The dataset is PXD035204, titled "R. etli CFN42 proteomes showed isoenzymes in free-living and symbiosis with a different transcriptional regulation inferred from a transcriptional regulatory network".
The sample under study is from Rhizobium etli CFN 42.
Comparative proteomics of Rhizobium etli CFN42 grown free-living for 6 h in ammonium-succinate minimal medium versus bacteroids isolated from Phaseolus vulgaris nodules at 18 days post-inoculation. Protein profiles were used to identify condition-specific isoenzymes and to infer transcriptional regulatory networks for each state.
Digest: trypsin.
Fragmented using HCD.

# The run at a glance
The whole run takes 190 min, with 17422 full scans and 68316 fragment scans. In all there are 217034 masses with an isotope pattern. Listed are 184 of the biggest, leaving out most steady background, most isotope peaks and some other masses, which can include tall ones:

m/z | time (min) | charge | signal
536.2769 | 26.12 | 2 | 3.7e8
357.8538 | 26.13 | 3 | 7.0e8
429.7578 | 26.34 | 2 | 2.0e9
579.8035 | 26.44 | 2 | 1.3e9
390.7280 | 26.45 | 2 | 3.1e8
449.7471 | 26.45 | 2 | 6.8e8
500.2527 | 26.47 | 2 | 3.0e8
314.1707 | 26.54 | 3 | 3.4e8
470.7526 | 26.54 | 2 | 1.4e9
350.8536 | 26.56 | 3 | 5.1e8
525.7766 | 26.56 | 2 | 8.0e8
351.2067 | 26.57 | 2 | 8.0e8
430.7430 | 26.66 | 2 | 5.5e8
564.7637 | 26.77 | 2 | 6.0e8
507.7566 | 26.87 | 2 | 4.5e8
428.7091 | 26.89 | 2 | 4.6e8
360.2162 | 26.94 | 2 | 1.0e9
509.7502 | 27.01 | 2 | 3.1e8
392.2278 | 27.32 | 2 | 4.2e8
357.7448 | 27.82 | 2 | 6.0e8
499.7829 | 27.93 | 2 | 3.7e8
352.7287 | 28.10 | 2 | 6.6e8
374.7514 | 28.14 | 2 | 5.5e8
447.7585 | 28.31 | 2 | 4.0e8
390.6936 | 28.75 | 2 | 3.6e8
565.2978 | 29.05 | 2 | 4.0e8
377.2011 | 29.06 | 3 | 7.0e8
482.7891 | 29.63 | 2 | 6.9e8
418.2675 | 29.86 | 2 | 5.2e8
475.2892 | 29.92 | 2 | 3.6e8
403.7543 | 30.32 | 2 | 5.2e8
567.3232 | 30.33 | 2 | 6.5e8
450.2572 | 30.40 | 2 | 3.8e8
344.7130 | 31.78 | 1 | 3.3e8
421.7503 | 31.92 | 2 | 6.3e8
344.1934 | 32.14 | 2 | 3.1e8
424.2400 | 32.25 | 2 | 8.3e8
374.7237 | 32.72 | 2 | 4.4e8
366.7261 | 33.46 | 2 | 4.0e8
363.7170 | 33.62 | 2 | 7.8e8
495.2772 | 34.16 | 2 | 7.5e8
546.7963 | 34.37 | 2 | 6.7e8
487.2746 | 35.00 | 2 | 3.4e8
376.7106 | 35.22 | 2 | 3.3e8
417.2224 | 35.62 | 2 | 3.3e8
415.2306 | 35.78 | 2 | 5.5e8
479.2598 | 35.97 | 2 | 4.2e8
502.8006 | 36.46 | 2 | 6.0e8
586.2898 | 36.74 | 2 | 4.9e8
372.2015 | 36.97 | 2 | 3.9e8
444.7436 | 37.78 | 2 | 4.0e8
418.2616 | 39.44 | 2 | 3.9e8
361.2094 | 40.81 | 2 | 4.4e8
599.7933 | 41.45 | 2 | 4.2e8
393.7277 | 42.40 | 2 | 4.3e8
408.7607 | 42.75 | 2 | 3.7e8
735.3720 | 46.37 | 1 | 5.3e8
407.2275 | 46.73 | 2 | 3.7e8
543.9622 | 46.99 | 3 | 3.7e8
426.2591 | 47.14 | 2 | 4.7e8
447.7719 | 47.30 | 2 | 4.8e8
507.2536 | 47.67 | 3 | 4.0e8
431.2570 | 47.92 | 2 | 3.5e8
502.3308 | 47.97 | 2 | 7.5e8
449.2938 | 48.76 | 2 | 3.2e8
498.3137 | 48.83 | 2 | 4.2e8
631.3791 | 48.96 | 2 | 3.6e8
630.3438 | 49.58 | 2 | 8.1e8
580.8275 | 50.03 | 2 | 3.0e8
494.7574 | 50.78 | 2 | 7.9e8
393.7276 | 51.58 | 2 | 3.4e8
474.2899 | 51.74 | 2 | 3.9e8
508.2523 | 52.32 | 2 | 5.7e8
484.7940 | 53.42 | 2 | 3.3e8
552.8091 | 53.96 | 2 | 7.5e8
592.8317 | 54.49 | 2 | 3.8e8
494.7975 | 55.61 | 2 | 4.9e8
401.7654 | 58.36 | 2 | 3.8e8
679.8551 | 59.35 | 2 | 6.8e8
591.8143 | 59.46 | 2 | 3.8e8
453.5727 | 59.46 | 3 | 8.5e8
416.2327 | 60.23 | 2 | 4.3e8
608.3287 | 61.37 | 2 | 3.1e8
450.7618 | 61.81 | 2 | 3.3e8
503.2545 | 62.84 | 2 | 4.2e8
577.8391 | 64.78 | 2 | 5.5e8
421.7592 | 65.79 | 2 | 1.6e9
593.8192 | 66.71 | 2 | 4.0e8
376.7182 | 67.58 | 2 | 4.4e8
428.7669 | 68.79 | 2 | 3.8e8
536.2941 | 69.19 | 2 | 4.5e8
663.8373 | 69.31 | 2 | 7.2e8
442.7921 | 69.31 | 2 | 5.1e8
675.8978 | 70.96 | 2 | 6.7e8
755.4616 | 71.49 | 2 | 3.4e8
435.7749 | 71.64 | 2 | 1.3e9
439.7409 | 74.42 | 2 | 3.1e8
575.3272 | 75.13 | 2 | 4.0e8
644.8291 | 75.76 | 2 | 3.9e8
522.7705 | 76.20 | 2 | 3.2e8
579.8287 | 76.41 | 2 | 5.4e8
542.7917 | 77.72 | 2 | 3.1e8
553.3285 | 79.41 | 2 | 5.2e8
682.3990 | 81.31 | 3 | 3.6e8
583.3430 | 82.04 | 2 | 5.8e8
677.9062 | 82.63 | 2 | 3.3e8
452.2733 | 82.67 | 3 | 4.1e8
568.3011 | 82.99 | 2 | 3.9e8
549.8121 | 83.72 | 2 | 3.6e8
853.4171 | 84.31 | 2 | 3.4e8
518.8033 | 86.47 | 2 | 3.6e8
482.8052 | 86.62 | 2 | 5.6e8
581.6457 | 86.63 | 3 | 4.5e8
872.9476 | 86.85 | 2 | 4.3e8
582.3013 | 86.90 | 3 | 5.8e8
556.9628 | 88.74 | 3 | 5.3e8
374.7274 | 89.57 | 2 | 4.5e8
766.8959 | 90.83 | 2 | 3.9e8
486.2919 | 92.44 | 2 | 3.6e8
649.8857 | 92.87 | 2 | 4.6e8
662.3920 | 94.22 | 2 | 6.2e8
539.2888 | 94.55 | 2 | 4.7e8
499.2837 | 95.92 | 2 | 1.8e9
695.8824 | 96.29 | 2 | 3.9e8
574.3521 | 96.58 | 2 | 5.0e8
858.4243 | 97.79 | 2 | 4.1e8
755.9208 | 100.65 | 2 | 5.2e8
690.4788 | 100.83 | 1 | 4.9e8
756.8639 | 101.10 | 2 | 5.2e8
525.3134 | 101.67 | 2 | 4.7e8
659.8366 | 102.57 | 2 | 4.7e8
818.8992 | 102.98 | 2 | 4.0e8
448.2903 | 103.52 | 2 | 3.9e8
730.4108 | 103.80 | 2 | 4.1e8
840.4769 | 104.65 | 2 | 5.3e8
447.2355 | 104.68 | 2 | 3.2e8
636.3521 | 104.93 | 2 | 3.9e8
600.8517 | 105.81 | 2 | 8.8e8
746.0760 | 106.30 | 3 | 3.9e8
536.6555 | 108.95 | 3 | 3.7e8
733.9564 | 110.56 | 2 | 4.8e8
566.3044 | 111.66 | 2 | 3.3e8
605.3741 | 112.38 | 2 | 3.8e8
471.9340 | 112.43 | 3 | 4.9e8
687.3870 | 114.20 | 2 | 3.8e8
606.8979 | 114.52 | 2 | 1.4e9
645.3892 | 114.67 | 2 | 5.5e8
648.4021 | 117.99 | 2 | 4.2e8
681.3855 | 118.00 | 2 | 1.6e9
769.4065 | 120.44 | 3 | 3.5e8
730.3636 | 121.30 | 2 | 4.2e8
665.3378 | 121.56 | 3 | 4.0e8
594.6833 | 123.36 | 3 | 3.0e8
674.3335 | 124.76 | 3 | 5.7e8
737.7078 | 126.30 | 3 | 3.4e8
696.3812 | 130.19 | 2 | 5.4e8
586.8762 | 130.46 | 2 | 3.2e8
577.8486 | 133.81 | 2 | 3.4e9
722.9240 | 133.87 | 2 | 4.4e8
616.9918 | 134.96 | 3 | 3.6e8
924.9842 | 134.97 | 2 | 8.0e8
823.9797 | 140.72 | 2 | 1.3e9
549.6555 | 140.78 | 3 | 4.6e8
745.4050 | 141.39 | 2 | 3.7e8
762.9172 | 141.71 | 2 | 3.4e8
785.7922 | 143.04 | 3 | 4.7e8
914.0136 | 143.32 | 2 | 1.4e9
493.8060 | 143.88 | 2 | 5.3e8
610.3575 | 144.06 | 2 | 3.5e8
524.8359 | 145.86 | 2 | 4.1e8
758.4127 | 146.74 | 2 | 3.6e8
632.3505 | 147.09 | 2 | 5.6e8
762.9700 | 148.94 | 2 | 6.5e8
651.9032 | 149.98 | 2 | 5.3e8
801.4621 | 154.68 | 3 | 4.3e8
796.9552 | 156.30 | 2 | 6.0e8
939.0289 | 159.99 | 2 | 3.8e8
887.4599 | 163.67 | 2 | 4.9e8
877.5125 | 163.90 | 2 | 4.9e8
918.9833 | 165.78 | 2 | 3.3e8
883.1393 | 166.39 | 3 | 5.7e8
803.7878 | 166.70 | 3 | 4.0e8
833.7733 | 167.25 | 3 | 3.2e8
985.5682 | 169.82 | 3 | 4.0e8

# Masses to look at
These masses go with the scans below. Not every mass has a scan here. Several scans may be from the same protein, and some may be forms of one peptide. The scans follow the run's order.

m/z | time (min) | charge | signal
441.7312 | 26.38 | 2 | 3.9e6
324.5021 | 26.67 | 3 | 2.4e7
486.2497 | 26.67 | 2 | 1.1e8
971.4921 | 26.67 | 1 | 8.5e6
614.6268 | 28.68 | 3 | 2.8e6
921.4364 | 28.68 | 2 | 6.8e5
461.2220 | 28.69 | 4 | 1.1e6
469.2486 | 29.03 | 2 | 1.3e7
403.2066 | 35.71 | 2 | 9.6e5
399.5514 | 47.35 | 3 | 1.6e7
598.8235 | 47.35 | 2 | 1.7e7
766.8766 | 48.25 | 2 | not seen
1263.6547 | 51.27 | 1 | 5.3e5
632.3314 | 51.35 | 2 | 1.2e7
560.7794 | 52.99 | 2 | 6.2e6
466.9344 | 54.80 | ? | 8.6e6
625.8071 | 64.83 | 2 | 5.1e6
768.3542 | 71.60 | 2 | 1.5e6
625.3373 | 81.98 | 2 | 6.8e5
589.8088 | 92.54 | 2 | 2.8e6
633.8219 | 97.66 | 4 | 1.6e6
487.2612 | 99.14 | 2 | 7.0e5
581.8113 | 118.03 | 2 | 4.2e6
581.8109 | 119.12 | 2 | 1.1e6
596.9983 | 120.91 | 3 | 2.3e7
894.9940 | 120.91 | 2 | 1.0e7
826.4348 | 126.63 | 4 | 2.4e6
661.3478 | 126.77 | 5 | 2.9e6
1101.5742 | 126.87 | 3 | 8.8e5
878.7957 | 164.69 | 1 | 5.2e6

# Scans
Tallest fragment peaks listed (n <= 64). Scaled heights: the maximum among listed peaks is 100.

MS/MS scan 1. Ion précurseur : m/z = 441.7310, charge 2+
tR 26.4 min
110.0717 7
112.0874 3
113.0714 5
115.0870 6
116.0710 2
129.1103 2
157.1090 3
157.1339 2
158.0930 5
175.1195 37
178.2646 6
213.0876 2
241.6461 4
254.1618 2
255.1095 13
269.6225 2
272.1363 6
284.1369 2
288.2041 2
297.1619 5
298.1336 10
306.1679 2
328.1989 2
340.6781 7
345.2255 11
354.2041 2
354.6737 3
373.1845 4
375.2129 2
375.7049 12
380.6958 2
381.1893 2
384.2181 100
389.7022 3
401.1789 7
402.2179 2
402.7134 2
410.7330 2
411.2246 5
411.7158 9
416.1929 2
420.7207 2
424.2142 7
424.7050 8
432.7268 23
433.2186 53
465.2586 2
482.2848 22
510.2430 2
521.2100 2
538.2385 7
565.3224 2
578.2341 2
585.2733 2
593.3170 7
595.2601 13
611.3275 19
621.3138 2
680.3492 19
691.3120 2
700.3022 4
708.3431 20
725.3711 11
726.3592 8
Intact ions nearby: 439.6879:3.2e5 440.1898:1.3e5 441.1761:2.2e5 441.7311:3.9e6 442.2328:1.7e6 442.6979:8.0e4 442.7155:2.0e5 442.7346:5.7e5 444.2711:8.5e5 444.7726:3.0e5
Annotated peaks: 110.0717 = imm H, 112.0874 = imm R-NH3, 157.1090 = y1-H2O, 158.0930 = y1-NH3, 175.1195 = y1, 241.6461 = y4 2+, 255.1095 = b2-NH3, 269.6225 = b4 2+, 272.1363 = b2, 288.2041 = y2, 297.1619 = y5-H2O 2+, 298.1336 = b5 2+, 306.1679 = y5 2+, 328.1989 = y3-NH3, 345.2255 = y3, 354.6737 = b6 2+, 373.1845 = a3, 375.2129 = y6-H2O 2+, 375.7049 = y6-NH3 2+, 384.2181 = y6 2+, 401.1789 = b3, 432.7268 = precursor-H2O 2+, 433.2186 = precursor-NH3 2+, 465.2586 = y4-NH3, 482.2848 = y4, 510.2430 = a4, 521.2100 = b4-NH3, 538.2385 = b4, 578.2341 = b5-NH3, 593.3170 = y5-H2O, 595.2601 = b5, 611.3275 = y5, 680.3492 = a6, 691.3120 = b6-NH3, 708.3431 = b6
ID: DREHGLR [99%]

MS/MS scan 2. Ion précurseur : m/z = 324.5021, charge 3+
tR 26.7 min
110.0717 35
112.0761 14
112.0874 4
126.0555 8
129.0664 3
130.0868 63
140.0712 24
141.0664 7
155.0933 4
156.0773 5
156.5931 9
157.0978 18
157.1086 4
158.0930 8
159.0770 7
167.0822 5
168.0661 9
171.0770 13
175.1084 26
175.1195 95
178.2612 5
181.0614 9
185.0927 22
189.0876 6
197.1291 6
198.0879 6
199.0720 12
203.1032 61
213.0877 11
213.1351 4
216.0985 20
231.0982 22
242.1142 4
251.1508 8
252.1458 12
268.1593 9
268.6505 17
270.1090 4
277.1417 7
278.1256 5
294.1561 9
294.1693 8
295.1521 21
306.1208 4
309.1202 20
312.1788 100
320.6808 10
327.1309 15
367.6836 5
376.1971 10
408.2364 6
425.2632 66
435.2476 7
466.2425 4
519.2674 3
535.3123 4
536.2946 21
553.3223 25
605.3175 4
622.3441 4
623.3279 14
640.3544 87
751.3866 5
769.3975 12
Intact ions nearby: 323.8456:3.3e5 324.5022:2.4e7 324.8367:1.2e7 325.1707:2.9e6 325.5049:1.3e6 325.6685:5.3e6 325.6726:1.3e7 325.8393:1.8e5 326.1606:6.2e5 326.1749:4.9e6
Annotated peaks: 110.0717 = imm H, 112.0874 = imm R-NH3, 156.5931 = y2 2+, 157.1086 = y1-H2O, 158.0930 = y1-NH3, 175.1084 = a2, 175.1195 = y1, 185.0927 = b2-H2O, 198.0879 = int SQ-H2O, 203.1032 = b2, 213.0877 = int TE-H2O, 213.1351 = y3 2+, 216.0985 = int SQ, 231.0982 = int TE, 251.1508 = int IH, 268.6505 = y4-NH3 2+, 294.1693 = y2-H2O, 295.1521 = y2-NH3, 312.1788 = y2, 320.6808 = y5 2+, 376.1971 = y6-H2O 2+, 408.2364 = y3-NH3, 425.2632 = y3, 466.2425 = int SQIH, 535.3123 = y4-H2O, 536.2946 = y4-NH3, 553.3223 = y4, 622.3441 = y5-H2O, 623.3279 = y5-NH3, 640.3544 = y5, 751.3866 = y6-H2O, 769.3975 = y6
ID: TTESQIHR [99%]

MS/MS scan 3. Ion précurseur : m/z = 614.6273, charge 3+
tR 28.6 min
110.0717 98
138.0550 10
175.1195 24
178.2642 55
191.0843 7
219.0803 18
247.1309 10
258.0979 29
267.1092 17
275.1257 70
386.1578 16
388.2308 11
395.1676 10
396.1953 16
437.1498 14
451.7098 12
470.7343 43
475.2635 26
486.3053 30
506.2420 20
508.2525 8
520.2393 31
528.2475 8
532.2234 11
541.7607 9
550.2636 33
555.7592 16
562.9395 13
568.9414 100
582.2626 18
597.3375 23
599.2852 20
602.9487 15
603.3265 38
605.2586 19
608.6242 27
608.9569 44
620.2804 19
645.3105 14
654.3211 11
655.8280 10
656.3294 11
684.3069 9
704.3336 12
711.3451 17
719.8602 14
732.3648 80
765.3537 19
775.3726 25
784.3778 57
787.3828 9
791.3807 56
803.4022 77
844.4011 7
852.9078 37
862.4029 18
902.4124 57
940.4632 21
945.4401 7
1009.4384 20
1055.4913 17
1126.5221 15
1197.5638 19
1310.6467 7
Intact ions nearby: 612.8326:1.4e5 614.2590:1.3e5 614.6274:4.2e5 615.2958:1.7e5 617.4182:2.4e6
Annotated peaks: 110.0717 = imm H, 175.1195 = y1, 247.1309 = a2, 267.1092 = int HE, 275.1257 = b2, 386.1578 = b3-H2O, 388.2308 = y4, 395.1676 = int HEQ, 451.7098 = b8 2+, 470.7343 = y9 2+, 475.2635 = y5, 508.2525 = int HEQI, 520.2393 = b9 2+, 528.2475 = y10 2+, 532.2234 = b4, 555.7592 = b10 2+, 568.9414 = y16 3+, 599.2852 = y12 2+, 603.3265 = y6, 608.6242 = precursor-H2O 3+, 608.9569 = precursor-NH3 3+, 620.2804 = b11 2+, 645.3105 = b5, 655.8280 = y13 2+, 656.3294 = y13 2+ isotope, 684.3069 = b12 2+, 711.3451 = y14-NH3 2+, 719.8602 = y14 2+, 732.3648 = y7, 775.3726 = y15-H2O 2+, 784.3778 = y15 2+, 787.3828 = b7, 803.4022 = y8, 844.4011 = y16-NH3 2+, 852.9078 = y16 2+, 902.4124 = b8, 940.4632 = y9, 1055.4913 = y10, 1126.5221 = y11, 1197.5638 = y12, 1310.6467 = y13
ID: HHEQIAADHAEQSAAAR [99%]

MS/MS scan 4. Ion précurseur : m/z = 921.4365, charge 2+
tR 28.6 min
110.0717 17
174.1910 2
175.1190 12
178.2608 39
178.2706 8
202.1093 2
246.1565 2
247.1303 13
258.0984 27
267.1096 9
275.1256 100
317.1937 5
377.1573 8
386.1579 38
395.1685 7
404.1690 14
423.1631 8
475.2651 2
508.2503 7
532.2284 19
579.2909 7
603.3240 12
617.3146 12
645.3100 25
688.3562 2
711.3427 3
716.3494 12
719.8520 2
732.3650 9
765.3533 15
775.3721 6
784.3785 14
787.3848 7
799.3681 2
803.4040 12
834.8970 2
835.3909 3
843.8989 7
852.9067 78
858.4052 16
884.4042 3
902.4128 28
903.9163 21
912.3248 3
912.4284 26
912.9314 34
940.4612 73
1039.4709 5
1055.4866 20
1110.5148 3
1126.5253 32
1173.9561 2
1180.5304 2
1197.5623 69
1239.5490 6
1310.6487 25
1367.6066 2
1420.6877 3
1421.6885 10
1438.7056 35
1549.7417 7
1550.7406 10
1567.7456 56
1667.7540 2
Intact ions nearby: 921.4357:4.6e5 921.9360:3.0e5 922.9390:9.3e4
Same neutral mass as scan 3, in a different charge state and at about the same time. Shared peaks include that scan's y9, y10, y11, y12, y13, y14 2+, y15 2+ and y16 2+.
Annotated peaks: 110.0717 = imm H, 175.1190 = y1, 246.1565 = y2, 247.1303 = a2, 267.1096 = int HE, 275.1256 = b2, 317.1937 = y3, 377.1573 = int HEQ-H2O, 386.1579 = b3-H2O, 395.1685 = int HEQ, 404.1690 = b3, 475.2651 = y5, 508.2503 = int HEQI, 532.2284 = b4, 603.3240 = y6, 617.3146 = a5, 645.3100 = b5, 688.3562 = a6, 711.3427 = y14-NH3 2+, 716.3494 = b6, 719.8520 = y14 2+, 732.3650 = y7, 775.3721 = y15-H2O 2+, 784.3785 = y15 2+, 787.3848 = b7, 803.4040 = y8, 843.8989 = y16-H2O 2+, 852.9067 = y16 2+, 884.4042 = b8-H2O, 902.4128 = b8, 912.4284 = precursor-H2O 2+, 912.9314 = precursor-NH3 2+, 940.4612 = y9, 1039.4709 = b9, 1055.4866 = y10, 1110.5148 = b10, 1126.5253 = y11, 1180.5304 = y12-NH3, 1197.5623 = y12, 1239.5490 = b11, 1310.6487 = y13, 1367.6066 = b12, 1420.6877 = y14-H2O, 1421.6885 = y14-NH3, 1438.7056 = y14, 1549.7417 = y15-H2O, 1550.7406 = y15-H2O isotope, 1567.7456 = y15, 1667.7540 = b16
ID: HHEQIAADHAEQSAAAR [99%]

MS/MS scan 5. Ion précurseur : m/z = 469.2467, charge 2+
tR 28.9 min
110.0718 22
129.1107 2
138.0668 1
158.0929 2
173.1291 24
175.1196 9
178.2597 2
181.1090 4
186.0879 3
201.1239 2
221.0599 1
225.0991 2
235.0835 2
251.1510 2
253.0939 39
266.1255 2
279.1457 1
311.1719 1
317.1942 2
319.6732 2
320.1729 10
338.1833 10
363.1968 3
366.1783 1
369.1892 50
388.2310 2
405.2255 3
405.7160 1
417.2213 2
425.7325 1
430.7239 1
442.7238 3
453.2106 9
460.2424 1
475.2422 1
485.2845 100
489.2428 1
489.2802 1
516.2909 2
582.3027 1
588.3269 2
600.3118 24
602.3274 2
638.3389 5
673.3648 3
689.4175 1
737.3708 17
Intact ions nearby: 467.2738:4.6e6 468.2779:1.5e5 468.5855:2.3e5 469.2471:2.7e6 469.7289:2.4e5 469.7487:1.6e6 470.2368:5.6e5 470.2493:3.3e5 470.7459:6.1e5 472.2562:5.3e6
Annotated peaks: 110.0718 = imm H, 158.0929 = y1-NH3, 173.1291 = a2, 175.1196 = y1, 201.1239 = b2, 225.0991 = int HD-CO, 251.1510 = int IH, 253.0939 = int HD, 311.1719 = int PAAA, 317.1942 = y3, 320.1729 = b3-H2O, 338.1833 = b3, 366.1783 = int IHD, 369.1892 = y7 2+, 388.2310 = y4, 417.2213 = y8-NH3 2+, 425.7325 = y8 2+, 453.2106 = b4, 460.2424 = precursor-H2O 2+, 485.2845 = y5, 582.3027 = y6-H2O, 600.3118 = y6, 737.3708 = y7
ID: SIHDPAAAR [99%]

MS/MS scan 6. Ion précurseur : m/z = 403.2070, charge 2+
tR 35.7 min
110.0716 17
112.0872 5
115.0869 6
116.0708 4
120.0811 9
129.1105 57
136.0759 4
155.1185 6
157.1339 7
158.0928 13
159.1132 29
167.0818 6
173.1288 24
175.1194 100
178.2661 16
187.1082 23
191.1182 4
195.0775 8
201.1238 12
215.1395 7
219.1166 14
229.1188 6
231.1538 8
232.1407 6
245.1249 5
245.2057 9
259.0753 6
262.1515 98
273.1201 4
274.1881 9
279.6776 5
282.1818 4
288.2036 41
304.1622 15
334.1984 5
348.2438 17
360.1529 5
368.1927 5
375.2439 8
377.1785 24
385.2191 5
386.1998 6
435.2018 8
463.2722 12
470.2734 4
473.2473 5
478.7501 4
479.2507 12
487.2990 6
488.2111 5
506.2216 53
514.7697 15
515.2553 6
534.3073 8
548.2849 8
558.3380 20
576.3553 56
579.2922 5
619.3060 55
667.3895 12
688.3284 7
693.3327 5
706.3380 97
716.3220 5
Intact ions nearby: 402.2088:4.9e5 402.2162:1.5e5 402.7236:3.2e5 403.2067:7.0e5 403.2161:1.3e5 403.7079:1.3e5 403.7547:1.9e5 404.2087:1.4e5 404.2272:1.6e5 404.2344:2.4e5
Annotated peaks: 112.0872 = imm R-NH3, 158.0928 = y1-NH3, 159.1132 = a2, 173.1288 = int SI-CO, 175.1194 = y1, 187.1082 = b2, 201.1238 = int SI, 245.1249 = y2-NH3, 262.1515 = y2, 282.1818 = b3-H2O, 360.1529 = y3-NH3, 377.1785 = y3, 488.2111 = y4-H2O, 506.2216 = y4, 619.3060 = y5, 688.3284 = y6-H2O, 706.3380 = y6
ID: VSIEDSR [99%]

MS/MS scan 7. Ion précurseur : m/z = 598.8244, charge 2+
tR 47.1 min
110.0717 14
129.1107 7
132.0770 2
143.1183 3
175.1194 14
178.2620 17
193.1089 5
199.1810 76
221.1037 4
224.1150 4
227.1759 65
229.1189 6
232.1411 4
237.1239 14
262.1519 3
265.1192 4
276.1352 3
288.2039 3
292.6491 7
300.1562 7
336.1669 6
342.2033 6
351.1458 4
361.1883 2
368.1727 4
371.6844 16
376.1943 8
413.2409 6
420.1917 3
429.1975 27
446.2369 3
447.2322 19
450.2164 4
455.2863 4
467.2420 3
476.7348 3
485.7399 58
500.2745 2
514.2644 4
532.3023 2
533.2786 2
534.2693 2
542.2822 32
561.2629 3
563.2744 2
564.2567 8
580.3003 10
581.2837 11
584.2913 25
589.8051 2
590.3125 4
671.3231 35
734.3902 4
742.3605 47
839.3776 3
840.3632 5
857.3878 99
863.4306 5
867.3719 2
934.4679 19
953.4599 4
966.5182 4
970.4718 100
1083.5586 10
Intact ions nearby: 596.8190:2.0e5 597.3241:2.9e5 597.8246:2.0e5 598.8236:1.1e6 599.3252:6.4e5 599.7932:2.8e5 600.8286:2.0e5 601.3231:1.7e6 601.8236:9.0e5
Annotated peaks: 110.0717 = imm H, 175.1194 = y1, 199.1810 = a2, 227.1759 = b2, 229.1189 = int ID, 262.1519 = y2, 292.6491 = y5 2+, 300.1562 = int IDA, 336.1669 = y6 2+, 342.2033 = int LID, 371.6844 = y7 2+, 376.1943 = y3, 413.2409 = int LIDA, 420.1917 = y8-H2O 2+, 429.1975 = y8 2+, 447.2322 = y4, 455.2863 = b4, 476.7348 = y9-H2O 2+, 485.7399 = y9 2+, 533.2786 = y10-H2O 2+, 542.2822 = y10 2+, 584.2913 = y5, 590.3125 = precursor-NH3 2+, 671.3231 = y6, 742.3605 = y7, 839.3776 = y8-H2O, 840.3632 = y8-NH3, 857.3878 = y8, 970.4718 = y9, 1083.5586 = y10
ID: ILIDASHANSR [99%]

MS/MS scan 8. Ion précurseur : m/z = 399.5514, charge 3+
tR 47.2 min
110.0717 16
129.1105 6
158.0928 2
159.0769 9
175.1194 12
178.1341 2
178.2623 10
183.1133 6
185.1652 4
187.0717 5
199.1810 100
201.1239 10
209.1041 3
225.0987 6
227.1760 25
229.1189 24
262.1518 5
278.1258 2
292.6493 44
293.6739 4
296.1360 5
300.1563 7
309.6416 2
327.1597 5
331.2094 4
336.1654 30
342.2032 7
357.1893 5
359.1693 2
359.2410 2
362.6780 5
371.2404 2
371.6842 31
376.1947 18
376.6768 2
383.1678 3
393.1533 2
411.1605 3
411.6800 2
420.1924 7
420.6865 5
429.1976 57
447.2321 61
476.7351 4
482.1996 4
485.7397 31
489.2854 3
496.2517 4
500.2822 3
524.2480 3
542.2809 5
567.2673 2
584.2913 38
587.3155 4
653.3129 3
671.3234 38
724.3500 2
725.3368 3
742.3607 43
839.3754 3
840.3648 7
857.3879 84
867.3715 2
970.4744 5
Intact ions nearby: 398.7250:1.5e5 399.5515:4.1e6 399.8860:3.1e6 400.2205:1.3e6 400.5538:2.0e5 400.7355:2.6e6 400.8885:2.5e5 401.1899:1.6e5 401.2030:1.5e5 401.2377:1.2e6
Same neutral mass as scan 7, in a different charge state and at about the same time. The peaks in common include that scan's y6 2+, y7, y7 2+, y8, y8 2+, y9, y9 2+ and y10 2+.
Annotated peaks: 110.0717 = imm H, 158.0928 = y1-NH3, 159.0769 = int AS, 175.1194 = y1, 187.0717 = int DA, 199.1810 = a2, 201.1239 = int ID-CO, 209.1041 = int HA, 225.0987 = int SH, 227.1760 = b2, 229.1189 = int ID, 262.1518 = y2, 278.1258 = int ASH-H2O, 292.6493 = y5 2+, 296.1360 = int ASH, 300.1563 = int IDA, 327.1597 = y6-H2O 2+, 336.1654 = y6 2+, 342.2032 = int LID, 359.1693 = y3-NH3, 362.6780 = y7-H2O 2+, 371.6842 = y7 2+, 376.1947 = y3, 411.1605 = int DASH, 420.1924 = y8-H2O 2+, 420.6865 = y8-NH3 2+, 429.1976 = y8 2+, 447.2321 = y4, 476.7351 = y9-H2O 2+, 485.7397 = y9 2+, 542.2809 = y10 2+, 567.2673 = y5-NH3, 584.2913 = y5, 653.3129 = y6-H2O, 671.3234 = y6, 724.3500 = y7-H2O, 725.3368 = y7-NH3, 742.3607 = y7, 839.3754 = y8-H2O, 840.3648 = y8-NH3, 857.3879 = y8, 970.4744 = y9
ID: ILIDASHANSR [99%]

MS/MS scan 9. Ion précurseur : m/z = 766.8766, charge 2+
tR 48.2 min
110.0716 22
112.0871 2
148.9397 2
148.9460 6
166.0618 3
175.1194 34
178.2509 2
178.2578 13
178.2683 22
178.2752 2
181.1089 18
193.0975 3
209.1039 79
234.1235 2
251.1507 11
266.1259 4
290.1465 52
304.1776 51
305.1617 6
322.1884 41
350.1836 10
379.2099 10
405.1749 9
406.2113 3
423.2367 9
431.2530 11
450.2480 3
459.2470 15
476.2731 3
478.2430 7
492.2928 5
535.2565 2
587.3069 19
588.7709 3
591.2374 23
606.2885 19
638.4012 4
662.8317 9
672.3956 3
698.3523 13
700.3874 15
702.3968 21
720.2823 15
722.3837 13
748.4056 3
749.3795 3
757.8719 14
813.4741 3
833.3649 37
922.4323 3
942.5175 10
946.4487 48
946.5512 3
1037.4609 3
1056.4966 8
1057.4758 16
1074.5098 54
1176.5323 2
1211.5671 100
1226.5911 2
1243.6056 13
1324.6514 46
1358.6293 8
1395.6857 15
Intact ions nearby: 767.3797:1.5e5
Annotated peaks: 110.0716 = imm H, 112.0871 = imm R-NH3, 175.1194 = y1, 181.1089 = a2, 209.1039 = b2, 251.1507 = int IH, 266.1259 = int HQ, 290.1465 = y2, 304.1776 = b3-H2O, 322.1884 = b3, 379.2099 = int IHQ, 405.1749 = y3, 431.2530 = a4, 450.2480 = int AIHQ, 459.2470 = b4, 492.2928 = int IHQI, 587.3069 = b5, 591.2374 = y5, 606.2885 = y10 2+, 662.8317 = y11 2+, 672.3956 = a6, 698.3523 = y12 2+, 700.3874 = b6, 720.2823 = y6, 757.8719 = precursor-H2O 2+, 813.4741 = b7, 833.3649 = y7, 942.5175 = b8, 946.4487 = y8, 1056.4966 = y9-H2O, 1057.4758 = y9-NH3, 1074.5098 = y9, 1211.5671 = y10, 1226.5911 = b11-NH3, 1243.6056 = b11, 1324.6514 = y11, 1358.6293 = b12, 1395.6857 = y12
ID: HAIHQILEGEDDR [99%]

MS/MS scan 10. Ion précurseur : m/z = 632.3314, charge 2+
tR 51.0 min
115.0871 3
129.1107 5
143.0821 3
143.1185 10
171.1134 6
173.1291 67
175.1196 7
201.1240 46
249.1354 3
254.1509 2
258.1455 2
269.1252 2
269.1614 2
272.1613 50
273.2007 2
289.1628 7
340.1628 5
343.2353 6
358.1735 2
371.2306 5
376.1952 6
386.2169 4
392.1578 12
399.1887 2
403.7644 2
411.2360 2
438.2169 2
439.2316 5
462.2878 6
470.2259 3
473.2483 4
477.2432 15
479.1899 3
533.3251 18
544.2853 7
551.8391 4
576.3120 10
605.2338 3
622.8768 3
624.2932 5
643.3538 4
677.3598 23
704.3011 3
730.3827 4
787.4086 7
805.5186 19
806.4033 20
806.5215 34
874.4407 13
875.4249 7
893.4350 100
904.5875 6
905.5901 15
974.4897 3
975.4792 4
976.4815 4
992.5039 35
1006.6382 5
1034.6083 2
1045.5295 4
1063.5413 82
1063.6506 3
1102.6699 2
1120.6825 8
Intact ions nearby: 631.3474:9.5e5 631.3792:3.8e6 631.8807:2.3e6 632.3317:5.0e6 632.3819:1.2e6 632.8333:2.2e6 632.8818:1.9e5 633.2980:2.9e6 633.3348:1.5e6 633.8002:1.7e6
Annotated peaks: 143.1185 = int VA-CO, 171.1134 = int VA, 173.1291 = a2, 175.1196 = y1, 201.1240 = b2, 254.1509 = b3-H2O, 258.1455 = int AVS, 272.1613 = b3, 289.1628 = y2, 343.2353 = a4, 371.2306 = b4, 376.1952 = y3, 438.2169 = y8-H2O 2+, 477.2432 = y4, 576.3120 = y5, 677.3598 = y6, 806.4033 = y7, 875.4249 = y8-H2O, 893.4350 = y8, 974.4897 = y9-H2O, 975.4792 = y9-NH3, 976.4815 = y9-NH3 isotope, 992.5039 = y9, 1045.5295 = y10-H2O, 1063.5413 = y10
ID: TVAVSETVTSNR [99%]

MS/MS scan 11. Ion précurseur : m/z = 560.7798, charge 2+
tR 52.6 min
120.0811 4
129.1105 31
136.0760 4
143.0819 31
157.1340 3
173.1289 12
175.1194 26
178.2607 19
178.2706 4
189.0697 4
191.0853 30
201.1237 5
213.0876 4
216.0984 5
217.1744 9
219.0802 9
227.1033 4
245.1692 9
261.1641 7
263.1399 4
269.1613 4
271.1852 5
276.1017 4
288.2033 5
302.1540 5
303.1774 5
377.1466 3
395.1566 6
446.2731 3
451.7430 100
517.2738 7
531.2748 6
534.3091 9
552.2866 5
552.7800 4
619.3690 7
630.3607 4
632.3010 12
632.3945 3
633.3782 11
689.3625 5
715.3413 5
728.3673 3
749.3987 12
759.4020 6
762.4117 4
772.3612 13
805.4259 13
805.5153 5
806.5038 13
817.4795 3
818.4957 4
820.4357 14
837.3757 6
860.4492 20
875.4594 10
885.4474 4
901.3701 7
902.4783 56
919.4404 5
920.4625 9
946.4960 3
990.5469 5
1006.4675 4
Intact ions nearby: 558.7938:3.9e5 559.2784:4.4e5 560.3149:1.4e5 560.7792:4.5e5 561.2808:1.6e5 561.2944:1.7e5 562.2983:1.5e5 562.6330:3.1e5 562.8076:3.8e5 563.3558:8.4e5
Annotated peaks: no assignments
ID: not identified

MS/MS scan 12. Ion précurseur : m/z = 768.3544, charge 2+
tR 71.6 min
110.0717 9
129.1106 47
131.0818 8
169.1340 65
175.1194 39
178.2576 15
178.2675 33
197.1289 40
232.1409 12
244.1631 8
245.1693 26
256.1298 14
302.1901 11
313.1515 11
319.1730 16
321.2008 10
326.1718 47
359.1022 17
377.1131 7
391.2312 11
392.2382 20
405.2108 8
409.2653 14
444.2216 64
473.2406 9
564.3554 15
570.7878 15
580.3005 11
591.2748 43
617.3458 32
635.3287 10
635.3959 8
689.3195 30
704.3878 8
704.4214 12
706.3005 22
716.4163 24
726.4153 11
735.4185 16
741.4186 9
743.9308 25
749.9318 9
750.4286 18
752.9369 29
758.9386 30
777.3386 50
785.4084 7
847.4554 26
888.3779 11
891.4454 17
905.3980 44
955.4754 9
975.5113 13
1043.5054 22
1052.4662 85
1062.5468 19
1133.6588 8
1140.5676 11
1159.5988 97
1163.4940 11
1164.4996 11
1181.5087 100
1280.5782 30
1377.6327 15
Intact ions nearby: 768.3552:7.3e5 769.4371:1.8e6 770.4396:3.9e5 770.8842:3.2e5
Annotated peaks: 131.0818 = a2, 175.1194 = y1, 256.1298 = b3, 326.1718 = int PVE, 405.2108 = y3, 473.2406 = int PVEF, 591.2748 = y5, 689.3195 = y12 2+, 706.3005 = y6, 777.3386 = y7, 888.3779 = y8-NH3, 905.3980 = y8, 1052.4662 = y9, 1163.4940 = y10-H2O, 1164.4996 = y10-H2O isotope, 1181.5087 = y10, 1280.5782 = y11, 1377.6327 = y12
ID: SAPVEFQADGETER [99%]

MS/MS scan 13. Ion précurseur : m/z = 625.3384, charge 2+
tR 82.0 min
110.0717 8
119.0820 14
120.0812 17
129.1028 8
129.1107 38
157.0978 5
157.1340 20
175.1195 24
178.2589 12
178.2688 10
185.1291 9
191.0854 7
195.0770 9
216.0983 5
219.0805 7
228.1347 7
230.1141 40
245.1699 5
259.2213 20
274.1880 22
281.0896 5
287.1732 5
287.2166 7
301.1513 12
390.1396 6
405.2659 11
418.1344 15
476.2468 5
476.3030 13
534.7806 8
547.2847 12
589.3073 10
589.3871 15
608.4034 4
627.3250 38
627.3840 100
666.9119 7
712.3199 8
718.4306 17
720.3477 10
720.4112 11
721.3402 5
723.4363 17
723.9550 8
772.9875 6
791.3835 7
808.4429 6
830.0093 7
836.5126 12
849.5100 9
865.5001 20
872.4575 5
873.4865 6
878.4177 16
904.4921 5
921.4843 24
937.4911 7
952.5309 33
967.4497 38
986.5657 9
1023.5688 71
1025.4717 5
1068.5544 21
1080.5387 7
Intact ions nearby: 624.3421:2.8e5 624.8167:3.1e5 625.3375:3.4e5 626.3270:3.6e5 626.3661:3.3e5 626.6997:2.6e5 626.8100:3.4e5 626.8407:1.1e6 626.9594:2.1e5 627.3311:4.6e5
Annotated peaks: no assignments
ID: unassigned

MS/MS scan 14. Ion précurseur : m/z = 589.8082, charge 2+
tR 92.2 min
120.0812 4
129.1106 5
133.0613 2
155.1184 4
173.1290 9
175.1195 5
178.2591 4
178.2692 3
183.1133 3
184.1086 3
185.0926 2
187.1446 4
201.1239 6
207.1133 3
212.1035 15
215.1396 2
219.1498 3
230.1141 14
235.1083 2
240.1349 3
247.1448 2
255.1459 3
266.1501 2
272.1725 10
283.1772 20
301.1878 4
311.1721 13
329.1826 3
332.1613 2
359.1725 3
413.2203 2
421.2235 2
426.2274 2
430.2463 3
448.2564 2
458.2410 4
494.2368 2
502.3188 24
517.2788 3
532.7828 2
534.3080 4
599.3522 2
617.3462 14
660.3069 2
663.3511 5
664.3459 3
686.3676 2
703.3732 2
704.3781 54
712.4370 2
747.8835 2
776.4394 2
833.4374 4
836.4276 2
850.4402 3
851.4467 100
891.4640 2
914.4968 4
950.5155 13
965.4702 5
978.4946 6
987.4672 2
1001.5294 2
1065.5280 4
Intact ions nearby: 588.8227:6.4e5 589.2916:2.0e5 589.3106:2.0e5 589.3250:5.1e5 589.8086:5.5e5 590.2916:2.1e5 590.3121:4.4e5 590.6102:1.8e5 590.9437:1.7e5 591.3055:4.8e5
Annotated peaks: 173.1290 = a2, 175.1195 = y1, 183.1133 = b2-H2O, 201.1239 = b2, 421.2235 = y3, 517.2788 = y4-NH3, 534.3080 = y4, 599.3522 = y5-CH4SO, 663.3511 = y5, 712.4370 = y6-CH4SO, 776.4394 = y6, 891.4640 = y7, 914.4968 = y8-CH4SO, 978.4946 = y8, 1001.5294 = y9-CH4SO, 1065.5280 = y9
ID: LSSDLEIVM[Oxidation]R [90%]

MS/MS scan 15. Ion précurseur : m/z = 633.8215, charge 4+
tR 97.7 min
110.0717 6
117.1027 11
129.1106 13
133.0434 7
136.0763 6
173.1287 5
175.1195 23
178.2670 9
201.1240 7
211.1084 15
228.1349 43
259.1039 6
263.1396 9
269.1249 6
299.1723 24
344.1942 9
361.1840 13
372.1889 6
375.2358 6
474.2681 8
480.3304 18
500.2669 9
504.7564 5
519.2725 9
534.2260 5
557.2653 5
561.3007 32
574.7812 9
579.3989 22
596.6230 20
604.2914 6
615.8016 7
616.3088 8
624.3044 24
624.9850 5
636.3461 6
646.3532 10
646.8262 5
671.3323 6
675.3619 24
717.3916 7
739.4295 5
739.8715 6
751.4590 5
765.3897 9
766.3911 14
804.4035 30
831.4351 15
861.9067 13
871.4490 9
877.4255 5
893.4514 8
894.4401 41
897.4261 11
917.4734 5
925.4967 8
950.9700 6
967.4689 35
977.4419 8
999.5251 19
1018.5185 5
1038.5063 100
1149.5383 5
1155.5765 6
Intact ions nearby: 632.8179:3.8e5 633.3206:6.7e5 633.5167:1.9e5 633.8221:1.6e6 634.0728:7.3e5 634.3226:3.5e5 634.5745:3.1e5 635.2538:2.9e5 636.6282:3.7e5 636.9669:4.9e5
Annotated peaks: 110.0717 = imm H, 133.0434 = imm C(cam), 175.1195 = y1, 361.1840 = y3, 474.2681 = y4, 480.3304 = b4, 561.3007 = y5, 579.3989 = b5, 596.6230 = b16 3+, 646.8262 = y12 2+, 739.4295 = b6, 739.8715 = y14 2+, 861.9067 = y16 2+, 897.4261 = y17 2+, 917.4734 = y9, 925.4967 = b8, 950.9700 = b17 2+, 977.4419 = y18 2+, 1018.5185 = y10, 1155.5765 = y11
ID: RPLLVC[Carbamidomethyl]ADESVHHTGDLASLADR [99%]
Likely co-fragmented peptide: VQAYEGVC[Carbamidomethyl]IAR, 2+, precursor 633.32. Ions: 228.1349 = b2, 299.1723 = b3, 519.2725 = y4, 675.3619 = y6, 804.4035 = y7, 967.4689 = y8, 1038.5063 = y9

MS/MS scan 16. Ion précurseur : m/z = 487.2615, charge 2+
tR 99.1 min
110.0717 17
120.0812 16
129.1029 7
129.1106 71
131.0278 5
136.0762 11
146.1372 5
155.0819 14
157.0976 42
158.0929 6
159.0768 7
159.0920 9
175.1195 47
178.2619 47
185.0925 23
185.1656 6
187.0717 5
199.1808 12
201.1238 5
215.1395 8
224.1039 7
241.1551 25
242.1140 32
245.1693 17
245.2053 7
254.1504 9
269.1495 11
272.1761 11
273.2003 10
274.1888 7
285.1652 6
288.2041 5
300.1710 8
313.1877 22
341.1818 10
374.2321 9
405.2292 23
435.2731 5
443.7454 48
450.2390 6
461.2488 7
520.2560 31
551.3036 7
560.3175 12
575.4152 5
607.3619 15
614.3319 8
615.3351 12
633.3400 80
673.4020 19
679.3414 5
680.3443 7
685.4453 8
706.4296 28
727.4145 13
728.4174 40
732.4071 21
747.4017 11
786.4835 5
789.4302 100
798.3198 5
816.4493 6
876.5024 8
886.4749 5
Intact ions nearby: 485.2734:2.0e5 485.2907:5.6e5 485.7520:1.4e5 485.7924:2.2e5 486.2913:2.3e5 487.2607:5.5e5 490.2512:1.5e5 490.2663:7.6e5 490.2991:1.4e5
Annotated peaks: 155.0819 = int PG, 157.0976 = a2, 158.0929 = y1-NH3, 175.1195 = y1, 185.0925 = b2, 224.1039 = b3-H2O, 242.1140 = b3, 254.1504 = int PGV, 274.1888 = y2, 313.1877 = a4, 341.1818 = b4, 405.2292 = y3, 443.7454 = y8 2+, 520.2560 = y4, 615.3351 = y5-H2O, 633.3400 = y5, 732.4071 = y6, 789.4302 = y7, 886.4749 = y8
ID: SPGVLDMVR [99%]

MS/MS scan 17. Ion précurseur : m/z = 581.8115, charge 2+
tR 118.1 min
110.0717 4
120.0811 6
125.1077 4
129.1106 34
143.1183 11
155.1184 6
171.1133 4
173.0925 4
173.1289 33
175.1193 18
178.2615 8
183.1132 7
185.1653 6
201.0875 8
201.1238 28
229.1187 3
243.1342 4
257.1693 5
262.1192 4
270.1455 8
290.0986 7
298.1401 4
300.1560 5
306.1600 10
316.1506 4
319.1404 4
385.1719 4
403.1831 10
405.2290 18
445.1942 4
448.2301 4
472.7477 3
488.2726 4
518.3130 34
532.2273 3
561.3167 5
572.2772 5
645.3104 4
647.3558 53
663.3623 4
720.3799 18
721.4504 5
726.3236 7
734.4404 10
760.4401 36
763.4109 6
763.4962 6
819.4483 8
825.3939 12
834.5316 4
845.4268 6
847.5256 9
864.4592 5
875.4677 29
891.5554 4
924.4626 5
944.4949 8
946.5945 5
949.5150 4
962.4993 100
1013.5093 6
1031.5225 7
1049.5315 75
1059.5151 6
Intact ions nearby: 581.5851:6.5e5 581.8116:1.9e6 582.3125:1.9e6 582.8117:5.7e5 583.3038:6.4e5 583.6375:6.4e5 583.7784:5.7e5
Relative to scan 14, this peptide measures about 15.99 Da lighter. Recurring here: scan 14's b2 and y1. Shifted by that mass: scan 14's y3 to 405.2290, y4 to 518.3130, y5 to 647.3558, y6 to 760.4401, y7 to 875.4677.
Annotated peaks: 173.1289 = a2, 175.1193 = y1, 183.1132 = b2-H2O, 201.1238 = b2, 229.1187 = int DL, 243.1342 = int LE, 270.1455 = b3-H2O, 290.0986 = int SSD, 298.1401 = int SDL-H2O, 306.1600 = y2, 316.1506 = int SDL, 385.1719 = b4-H2O, 403.1831 = b4, 405.2290 = y3, 445.1942 = int SDLE, 472.7477 = y8-H2O 2+, 518.3130 = y4, 645.3104 = b6, 647.3558 = y5, 760.4401 = y6, 875.4677 = y7, 944.4949 = y8-H2O, 962.4993 = y8, 1031.5225 = y9-H2O, 1049.5315 = y9
ID: LSSDLEIVMR [99%]

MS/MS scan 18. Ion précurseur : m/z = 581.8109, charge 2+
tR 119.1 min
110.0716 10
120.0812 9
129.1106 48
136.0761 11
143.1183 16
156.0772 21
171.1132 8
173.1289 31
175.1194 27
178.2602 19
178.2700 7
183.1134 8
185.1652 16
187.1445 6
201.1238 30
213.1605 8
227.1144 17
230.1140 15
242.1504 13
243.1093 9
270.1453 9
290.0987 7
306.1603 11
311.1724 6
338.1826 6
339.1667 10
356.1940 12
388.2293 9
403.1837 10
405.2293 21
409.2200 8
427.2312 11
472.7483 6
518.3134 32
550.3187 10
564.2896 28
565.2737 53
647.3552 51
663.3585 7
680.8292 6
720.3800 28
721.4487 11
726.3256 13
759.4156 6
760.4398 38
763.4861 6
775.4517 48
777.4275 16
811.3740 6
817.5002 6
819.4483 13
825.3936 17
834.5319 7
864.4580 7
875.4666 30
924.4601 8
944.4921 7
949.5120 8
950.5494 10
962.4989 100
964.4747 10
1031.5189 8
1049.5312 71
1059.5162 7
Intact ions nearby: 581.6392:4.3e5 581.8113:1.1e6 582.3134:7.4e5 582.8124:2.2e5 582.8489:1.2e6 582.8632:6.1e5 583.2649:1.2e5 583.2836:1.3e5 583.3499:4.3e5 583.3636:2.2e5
The same precursor as scan 17. Shared peaks include scan 17's y2, y3, y4, y5, y6, y7, y8 and y9.
Annotated peaks: 173.1289 = a2, 175.1194 = y1, 183.1134 = b2-H2O, 185.1652 = int IV-CO, 201.1238 = b2, 213.1605 = int IV, 270.1453 = b3-H2O, 290.0987 = int SSD, 306.1603 = y2, 403.1837 = b4, 405.2293 = y3, 472.7483 = y8-H2O 2+, 518.3134 = y4, 647.3552 = y5, 760.4398 = y6, 875.4666 = y7, 944.4921 = y8-H2O, 962.4989 = y8, 1031.5189 = y9-H2O, 1049.5312 = y9
ID: LSSDLEIVMR [99%]

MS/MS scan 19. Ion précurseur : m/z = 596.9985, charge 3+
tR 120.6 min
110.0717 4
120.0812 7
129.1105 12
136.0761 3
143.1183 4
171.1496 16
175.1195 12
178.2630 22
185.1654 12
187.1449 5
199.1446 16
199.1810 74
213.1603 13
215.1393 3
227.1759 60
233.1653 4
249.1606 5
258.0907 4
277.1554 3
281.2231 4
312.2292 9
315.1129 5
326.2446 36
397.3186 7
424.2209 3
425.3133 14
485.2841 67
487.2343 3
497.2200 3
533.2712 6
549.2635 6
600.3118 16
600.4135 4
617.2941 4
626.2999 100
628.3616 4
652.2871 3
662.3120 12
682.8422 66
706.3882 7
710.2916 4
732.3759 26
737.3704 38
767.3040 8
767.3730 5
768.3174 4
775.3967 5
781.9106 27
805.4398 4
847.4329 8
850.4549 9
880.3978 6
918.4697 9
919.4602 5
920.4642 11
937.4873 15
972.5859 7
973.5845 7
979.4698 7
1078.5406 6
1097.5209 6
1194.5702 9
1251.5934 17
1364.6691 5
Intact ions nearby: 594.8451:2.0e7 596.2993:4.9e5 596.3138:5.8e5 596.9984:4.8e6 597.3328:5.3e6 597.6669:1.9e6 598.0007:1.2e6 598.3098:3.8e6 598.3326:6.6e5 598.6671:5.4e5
Compared with scan 5, the neutral mass is about 851.49 Da heavier. Recurring here: scan 5's y1, y5, y6 and y7.
Annotated peaks: 110.0717 = imm H, 171.1496 = int VV-CO, 175.1195 = y1, 185.1654 = int IV-CO, 199.1446 = int VV, 199.1810 = a2, 213.1603 = int IV, 227.1759 = b2, 258.0907 = int PC[Carbamidomethyl], 312.2292 = int IVV, 315.1129 = int GPC[Carbamidomethyl], 326.2446 = b3, 397.3186 = a4, 425.3133 = b4, 485.2841 = y5, 549.2635 = y10 2+, 600.3118 = y6, 617.2941 = y12-H2O 2+, 626.2999 = y12 2+, 682.8422 = y13 2+, 710.2916 = int PC[Carbamidomethyl]SIHD, 732.3759 = y14 2+, 737.3704 = y7, 781.9106 = y15 2+, 850.4549 = y8, 920.4642 = y9-NH3, 937.4873 = y9, 1097.5209 = y10, 1194.5702 = y11, 1251.5934 = y12, 1364.6691 = y13
ID: LIVVIGPC[Carbamidomethyl]SIHDPAAAR [99%]

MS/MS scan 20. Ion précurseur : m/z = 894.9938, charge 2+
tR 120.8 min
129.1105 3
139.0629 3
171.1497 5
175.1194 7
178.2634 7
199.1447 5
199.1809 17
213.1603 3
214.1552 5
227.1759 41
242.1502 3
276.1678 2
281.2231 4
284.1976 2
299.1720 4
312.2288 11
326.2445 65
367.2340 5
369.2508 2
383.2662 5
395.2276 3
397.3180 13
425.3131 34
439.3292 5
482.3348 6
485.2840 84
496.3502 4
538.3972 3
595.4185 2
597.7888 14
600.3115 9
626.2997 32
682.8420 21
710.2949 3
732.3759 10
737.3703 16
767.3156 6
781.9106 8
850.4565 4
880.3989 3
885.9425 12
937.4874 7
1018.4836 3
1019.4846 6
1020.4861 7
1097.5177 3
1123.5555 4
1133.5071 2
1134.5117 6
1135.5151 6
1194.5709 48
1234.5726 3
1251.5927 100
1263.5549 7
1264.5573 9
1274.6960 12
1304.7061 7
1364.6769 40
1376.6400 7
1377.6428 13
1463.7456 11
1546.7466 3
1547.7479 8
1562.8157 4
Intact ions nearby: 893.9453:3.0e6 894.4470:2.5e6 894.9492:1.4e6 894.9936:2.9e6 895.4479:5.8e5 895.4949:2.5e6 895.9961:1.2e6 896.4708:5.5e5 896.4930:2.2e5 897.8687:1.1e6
Same neutral mass as scan 19, in a different charge state and at about the same time. The peaks in common include that scan's y10, y11, y12, y12 2+, y13, y13 2+, y14 2+ and y15 2+.
Annotated peaks: 171.1497 = int VV-CO, 175.1194 = y1, 199.1447 = int VV, 199.1809 = a2, 213.1603 = int IV, 227.1759 = b2, 312.2288 = int IVV, 326.2445 = b3, 367.2340 = int VIGP, 369.2508 = int VVIG, 397.3180 = a4, 425.3131 = b4, 485.2840 = y5, 538.3972 = b5, 595.4185 = b6, 597.7888 = y11 2+, 600.3115 = y6, 626.2997 = y12 2+, 682.8420 = y13 2+, 710.2949 = int PC[Carbamidomethyl]SIHD, 732.3759 = y14 2+, 737.3703 = y7, 781.9106 = y15 2+, 850.4565 = y8, 937.4874 = y9, 1097.5177 = y10, 1194.5709 = y11, 1234.5726 = y12-NH3, 1251.5927 = y12, 1304.7061 = b12, 1364.6769 = y13, 1463.7456 = y14, 1562.8157 = y15
ID: LIVVIGPC[Carbamidomethyl]SIHDPAAAR [99%]

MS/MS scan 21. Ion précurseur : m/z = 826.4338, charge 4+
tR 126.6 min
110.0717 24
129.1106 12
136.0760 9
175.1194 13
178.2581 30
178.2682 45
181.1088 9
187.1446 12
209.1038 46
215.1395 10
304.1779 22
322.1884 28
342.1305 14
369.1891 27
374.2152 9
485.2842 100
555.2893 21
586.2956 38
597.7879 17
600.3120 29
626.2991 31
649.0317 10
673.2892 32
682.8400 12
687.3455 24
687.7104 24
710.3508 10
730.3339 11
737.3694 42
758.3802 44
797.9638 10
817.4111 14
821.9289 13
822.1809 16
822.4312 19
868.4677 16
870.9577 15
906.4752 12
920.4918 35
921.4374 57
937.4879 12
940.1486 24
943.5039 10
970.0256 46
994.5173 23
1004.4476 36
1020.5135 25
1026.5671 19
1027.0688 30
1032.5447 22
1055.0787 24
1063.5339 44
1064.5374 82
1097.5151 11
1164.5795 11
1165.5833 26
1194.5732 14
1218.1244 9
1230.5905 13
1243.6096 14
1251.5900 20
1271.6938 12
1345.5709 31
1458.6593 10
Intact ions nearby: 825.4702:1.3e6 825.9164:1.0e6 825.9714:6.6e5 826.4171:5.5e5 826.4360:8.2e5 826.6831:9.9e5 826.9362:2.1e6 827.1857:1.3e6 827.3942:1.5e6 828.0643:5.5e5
Against scan 19, this peptide measures about 1513.73 Da heavier. The peaks in common include scan 19's y6, y7, y9, y10, y11, y12, y12 2+ and y13 2+.
Annotated peaks: 110.0717 = imm H, 175.1194 = y1, 181.1088 = a2, 209.1038 = b2, 304.1779 = b3-H2O, 322.1884 = b3, 369.1891 = y7 2+, 485.2842 = y5, 597.7879 = y11 2+, 600.3120 = y6, 626.2991 = y12 2+, 649.0317 = y18 3+, 682.8400 = y13 2+, 737.3694 = y7, 821.9289 = precursor-H2O 4+, 822.1809 = precursor-NH3 4+, 822.4312 = precursor-NH3 4+ isotope, 870.9577 = b15 2+, 920.4918 = b16 2+, 937.4879 = y9, 940.1486 = b25 3+, 970.0256 = b17 2+, 994.5173 = y27 3+, 1026.5671 = b18 2+, 1027.0688 = b18 2+ isotope, 1055.0787 = b19 2+, 1097.5151 = y10, 1194.5732 = y11, 1218.1244 = b22-H2O 2+, 1243.6096 = b11, 1251.5900 = y12
ID: HAIHQILEGEDDRLIVVIGPC[Carbamidomethyl]SIHDPAAAR [99%]

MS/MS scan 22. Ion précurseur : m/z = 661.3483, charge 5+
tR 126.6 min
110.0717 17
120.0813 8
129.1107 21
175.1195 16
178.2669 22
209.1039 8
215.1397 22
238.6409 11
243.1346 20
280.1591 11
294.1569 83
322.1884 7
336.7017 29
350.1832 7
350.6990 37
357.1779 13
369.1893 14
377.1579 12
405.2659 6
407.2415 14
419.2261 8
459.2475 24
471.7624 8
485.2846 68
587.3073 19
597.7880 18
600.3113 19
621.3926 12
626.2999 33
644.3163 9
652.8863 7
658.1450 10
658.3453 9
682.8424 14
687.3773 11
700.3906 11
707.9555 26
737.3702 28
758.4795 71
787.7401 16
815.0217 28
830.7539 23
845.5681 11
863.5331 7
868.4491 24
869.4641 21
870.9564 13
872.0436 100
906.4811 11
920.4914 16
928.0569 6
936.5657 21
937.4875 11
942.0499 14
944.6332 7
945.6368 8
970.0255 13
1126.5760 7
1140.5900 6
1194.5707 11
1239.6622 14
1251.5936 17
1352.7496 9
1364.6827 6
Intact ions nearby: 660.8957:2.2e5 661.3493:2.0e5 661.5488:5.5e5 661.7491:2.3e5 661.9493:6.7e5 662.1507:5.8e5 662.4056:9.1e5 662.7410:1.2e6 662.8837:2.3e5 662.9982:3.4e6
The same neutral mass as scan 21, in a different charge state and at about the same time. The peaks in common include that scan's y7, y7 2+, y9, y11, y11 2+, y12, y12 2+ and y13 2+.
Annotated peaks: 110.0717 = imm H, 175.1195 = y1, 209.1039 = b2, 215.1397 = int LE-CO, 243.1346 = int LE, 294.1569 = b5 2+, 322.1884 = b3, 350.6990 = b6 2+, 369.1893 = y7 2+, 407.2415 = b7 2+, 459.2475 = b4, 471.7624 = b8 2+, 485.2846 = y5, 587.3073 = b5, 597.7880 = y11 2+, 600.3113 = y6, 626.2999 = y12 2+, 682.8424 = y13 2+, 687.3773 = y19 3+, 700.3906 = b6, 737.3702 = y7, 787.7401 = y22 3+, 830.7539 = y23 3+, 868.4491 = y24 3+, 870.9564 = b15 2+, 920.4914 = b16 2+, 937.4875 = y9, 970.0255 = b17 2+, 1194.5707 = y11, 1251.5936 = y12, 1364.6827 = y13
ID: HAIHQILEGEDDRLIVVIGPC[Carbamidomethyl]SIHDPAAAR [99%]

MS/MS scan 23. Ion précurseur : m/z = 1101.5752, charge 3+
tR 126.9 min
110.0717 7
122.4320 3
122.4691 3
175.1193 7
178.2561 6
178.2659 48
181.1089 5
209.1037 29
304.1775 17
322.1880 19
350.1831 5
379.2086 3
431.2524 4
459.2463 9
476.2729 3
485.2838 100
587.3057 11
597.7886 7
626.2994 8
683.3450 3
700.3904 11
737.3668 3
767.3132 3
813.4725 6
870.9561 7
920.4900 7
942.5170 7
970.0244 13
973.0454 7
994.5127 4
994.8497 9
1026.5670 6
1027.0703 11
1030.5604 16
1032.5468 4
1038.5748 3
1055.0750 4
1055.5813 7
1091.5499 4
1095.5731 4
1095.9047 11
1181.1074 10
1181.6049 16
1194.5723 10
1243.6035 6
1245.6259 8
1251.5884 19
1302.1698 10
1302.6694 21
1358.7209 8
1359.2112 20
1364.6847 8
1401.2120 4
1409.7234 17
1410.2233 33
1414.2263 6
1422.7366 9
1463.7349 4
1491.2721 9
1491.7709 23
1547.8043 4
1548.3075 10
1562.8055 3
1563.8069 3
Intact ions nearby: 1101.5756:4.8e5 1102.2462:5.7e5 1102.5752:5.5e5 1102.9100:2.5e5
The same neutral mass as scan 22, in a different charge state and at about the same time. The peaks in common include scan 22's y1, y5, y7, y11, y11 2+, y12, y12 2+ and y13.
Annotated peaks: 110.0717 = imm H, 175.1193 = y1, 181.1089 = a2, 209.1037 = b2, 304.1775 = b3-H2O, 322.1880 = b3, 379.2086 = int IHQ, 431.2524 = a4, 459.2463 = b4, 485.2838 = y5, 587.3057 = b5, 597.7886 = y11 2+, 626.2994 = y12 2+, 700.3904 = b6, 737.3668 = y7, 813.4725 = b7, 870.9561 = b15 2+, 920.4900 = b16 2+, 942.5170 = b8, 970.0244 = b17 2+, 973.0454 = y18 2+, 994.5127 = y27 3+, 994.8497 = y27 3+ isotope, 1026.5670 = b18 2+, 1027.0703 = b18 2+ isotope, 1030.5604 = y19 2+, 1055.0750 = b19 2+, 1055.5813 = b19 2+ isotope, 1095.5731 = precursor-H2O 3+, 1095.9047 = precursor-NH3 3+, 1181.1074 = y22 2+, 1181.6049 = y22 2+ isotope, 1194.5723 = y11, 1243.6035 = b11, 1245.6259 = y23 2+, 1251.5884 = y12, 1302.1698 = y24 2+, 1302.6694 = y24 2+ isotope, 1358.7209 = y25 2+, 1359.2112 = y25 2+ isotope, 1364.6847 = y13, 1401.2120 = b25-NH3 2+, 1409.7234 = b25 2+, 1410.2233 = b25 2+ isotope, 1414.2263 = y26-NH3 2+, 1422.7366 = y26 2+, 1463.7349 = y14, 1491.2721 = y27 2+, 1491.7709 = y27 2+ isotope, 1547.8043 = y28 2+, 1548.3075 = y28 2+ isotope, 1562.8055 = y15, 1563.8069 = y15 isotope
ID: HAIHQILEGEDDRLIVVIGPC[Carbamidomethyl]SIHDPAAAR [99%]

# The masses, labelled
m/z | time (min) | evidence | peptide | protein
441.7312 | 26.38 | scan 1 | DREHGLR | Dipeptide epimerase (Q2K7Q6)
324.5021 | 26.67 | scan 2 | TTESQIHR | aroG
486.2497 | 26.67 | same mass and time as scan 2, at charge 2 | TTESQIHR | aroG
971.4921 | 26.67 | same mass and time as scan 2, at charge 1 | TTESQIHR | aroG
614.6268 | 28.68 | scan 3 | HHEQIAADHAEQSAAAR | tyrA
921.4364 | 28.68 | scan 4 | HHEQIAADHAEQSAAAR | tyrA
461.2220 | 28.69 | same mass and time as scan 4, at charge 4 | HHEQIAADHAEQSAAAR | tyrA
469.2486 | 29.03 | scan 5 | SIHDPAAAR | aroG
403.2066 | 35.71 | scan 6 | VSIEDSR | phoR
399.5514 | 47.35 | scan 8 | ILIDASHANSR | aroG
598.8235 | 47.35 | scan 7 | ILIDASHANSR | aroG
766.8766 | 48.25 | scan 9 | HAIHQILEGEDDR | aroG
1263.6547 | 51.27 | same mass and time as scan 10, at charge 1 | TVAVSETVTSNR | aroG
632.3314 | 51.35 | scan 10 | TVAVSETVTSNR | aroG
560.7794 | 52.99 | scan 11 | unassigned | -
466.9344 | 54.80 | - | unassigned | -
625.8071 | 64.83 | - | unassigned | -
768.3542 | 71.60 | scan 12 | SAPVEFQADGETER | phoR
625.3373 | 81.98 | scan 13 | unassigned | -
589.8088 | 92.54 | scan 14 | LSSDLEIVM[Oxidation]R | aroG
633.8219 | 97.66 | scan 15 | RPLLVC[Carbamidomethyl]ADESVHHTGDLASLADR | Dipeptide epimerase (Q2K7Q6)
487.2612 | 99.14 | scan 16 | SPGVLDMVR | phoR
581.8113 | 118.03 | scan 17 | LSSDLEIVMR | aroG
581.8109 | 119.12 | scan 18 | LSSDLEIVMR | aroG
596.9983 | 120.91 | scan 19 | LIVVIGPC[Carbamidomethyl]SIHDPAAAR | aroG
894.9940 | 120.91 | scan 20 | LIVVIGPC[Carbamidomethyl]SIHDPAAAR | aroG
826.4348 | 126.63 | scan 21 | HAIHQILEGEDDRLIVVIGPC[Carbamidomethyl]SIHDPAAAR | aroG
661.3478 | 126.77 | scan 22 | HAIHQILEGEDDRLIVVIGPC[Carbamidomethyl]SIHDPAAAR | aroG
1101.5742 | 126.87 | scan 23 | HAIHQILEGEDDRLIVVIGPC[Carbamidomethyl]SIHDPAAAR | aroG
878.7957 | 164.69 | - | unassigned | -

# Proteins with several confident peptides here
- Scans 1 and 15: 2 peptides of Dipeptide epimerase (RHE_CH02350, Q2K7Q6). These scans cover residues 217-239 and 306-312 of its 327 residues.
- Scans 2, 5, 7, 8, 9, 10, 14, 17, 18, 19, 20, 21, 22 and 23: 8 peptides of Phospho-2-dehydro-3-deoxyheptonate aldolase (aroG, Q2K7N7). These scans cover residues 29-70, 83-92, 166-173 and 262-272 of its 354 residues.
- Scans 6, 12 and 16: 3 peptides of histidine kinase (phoR, Q2KCV9). These scans cover residues 81-89, 116-129 and 324-330 of its 369 residues.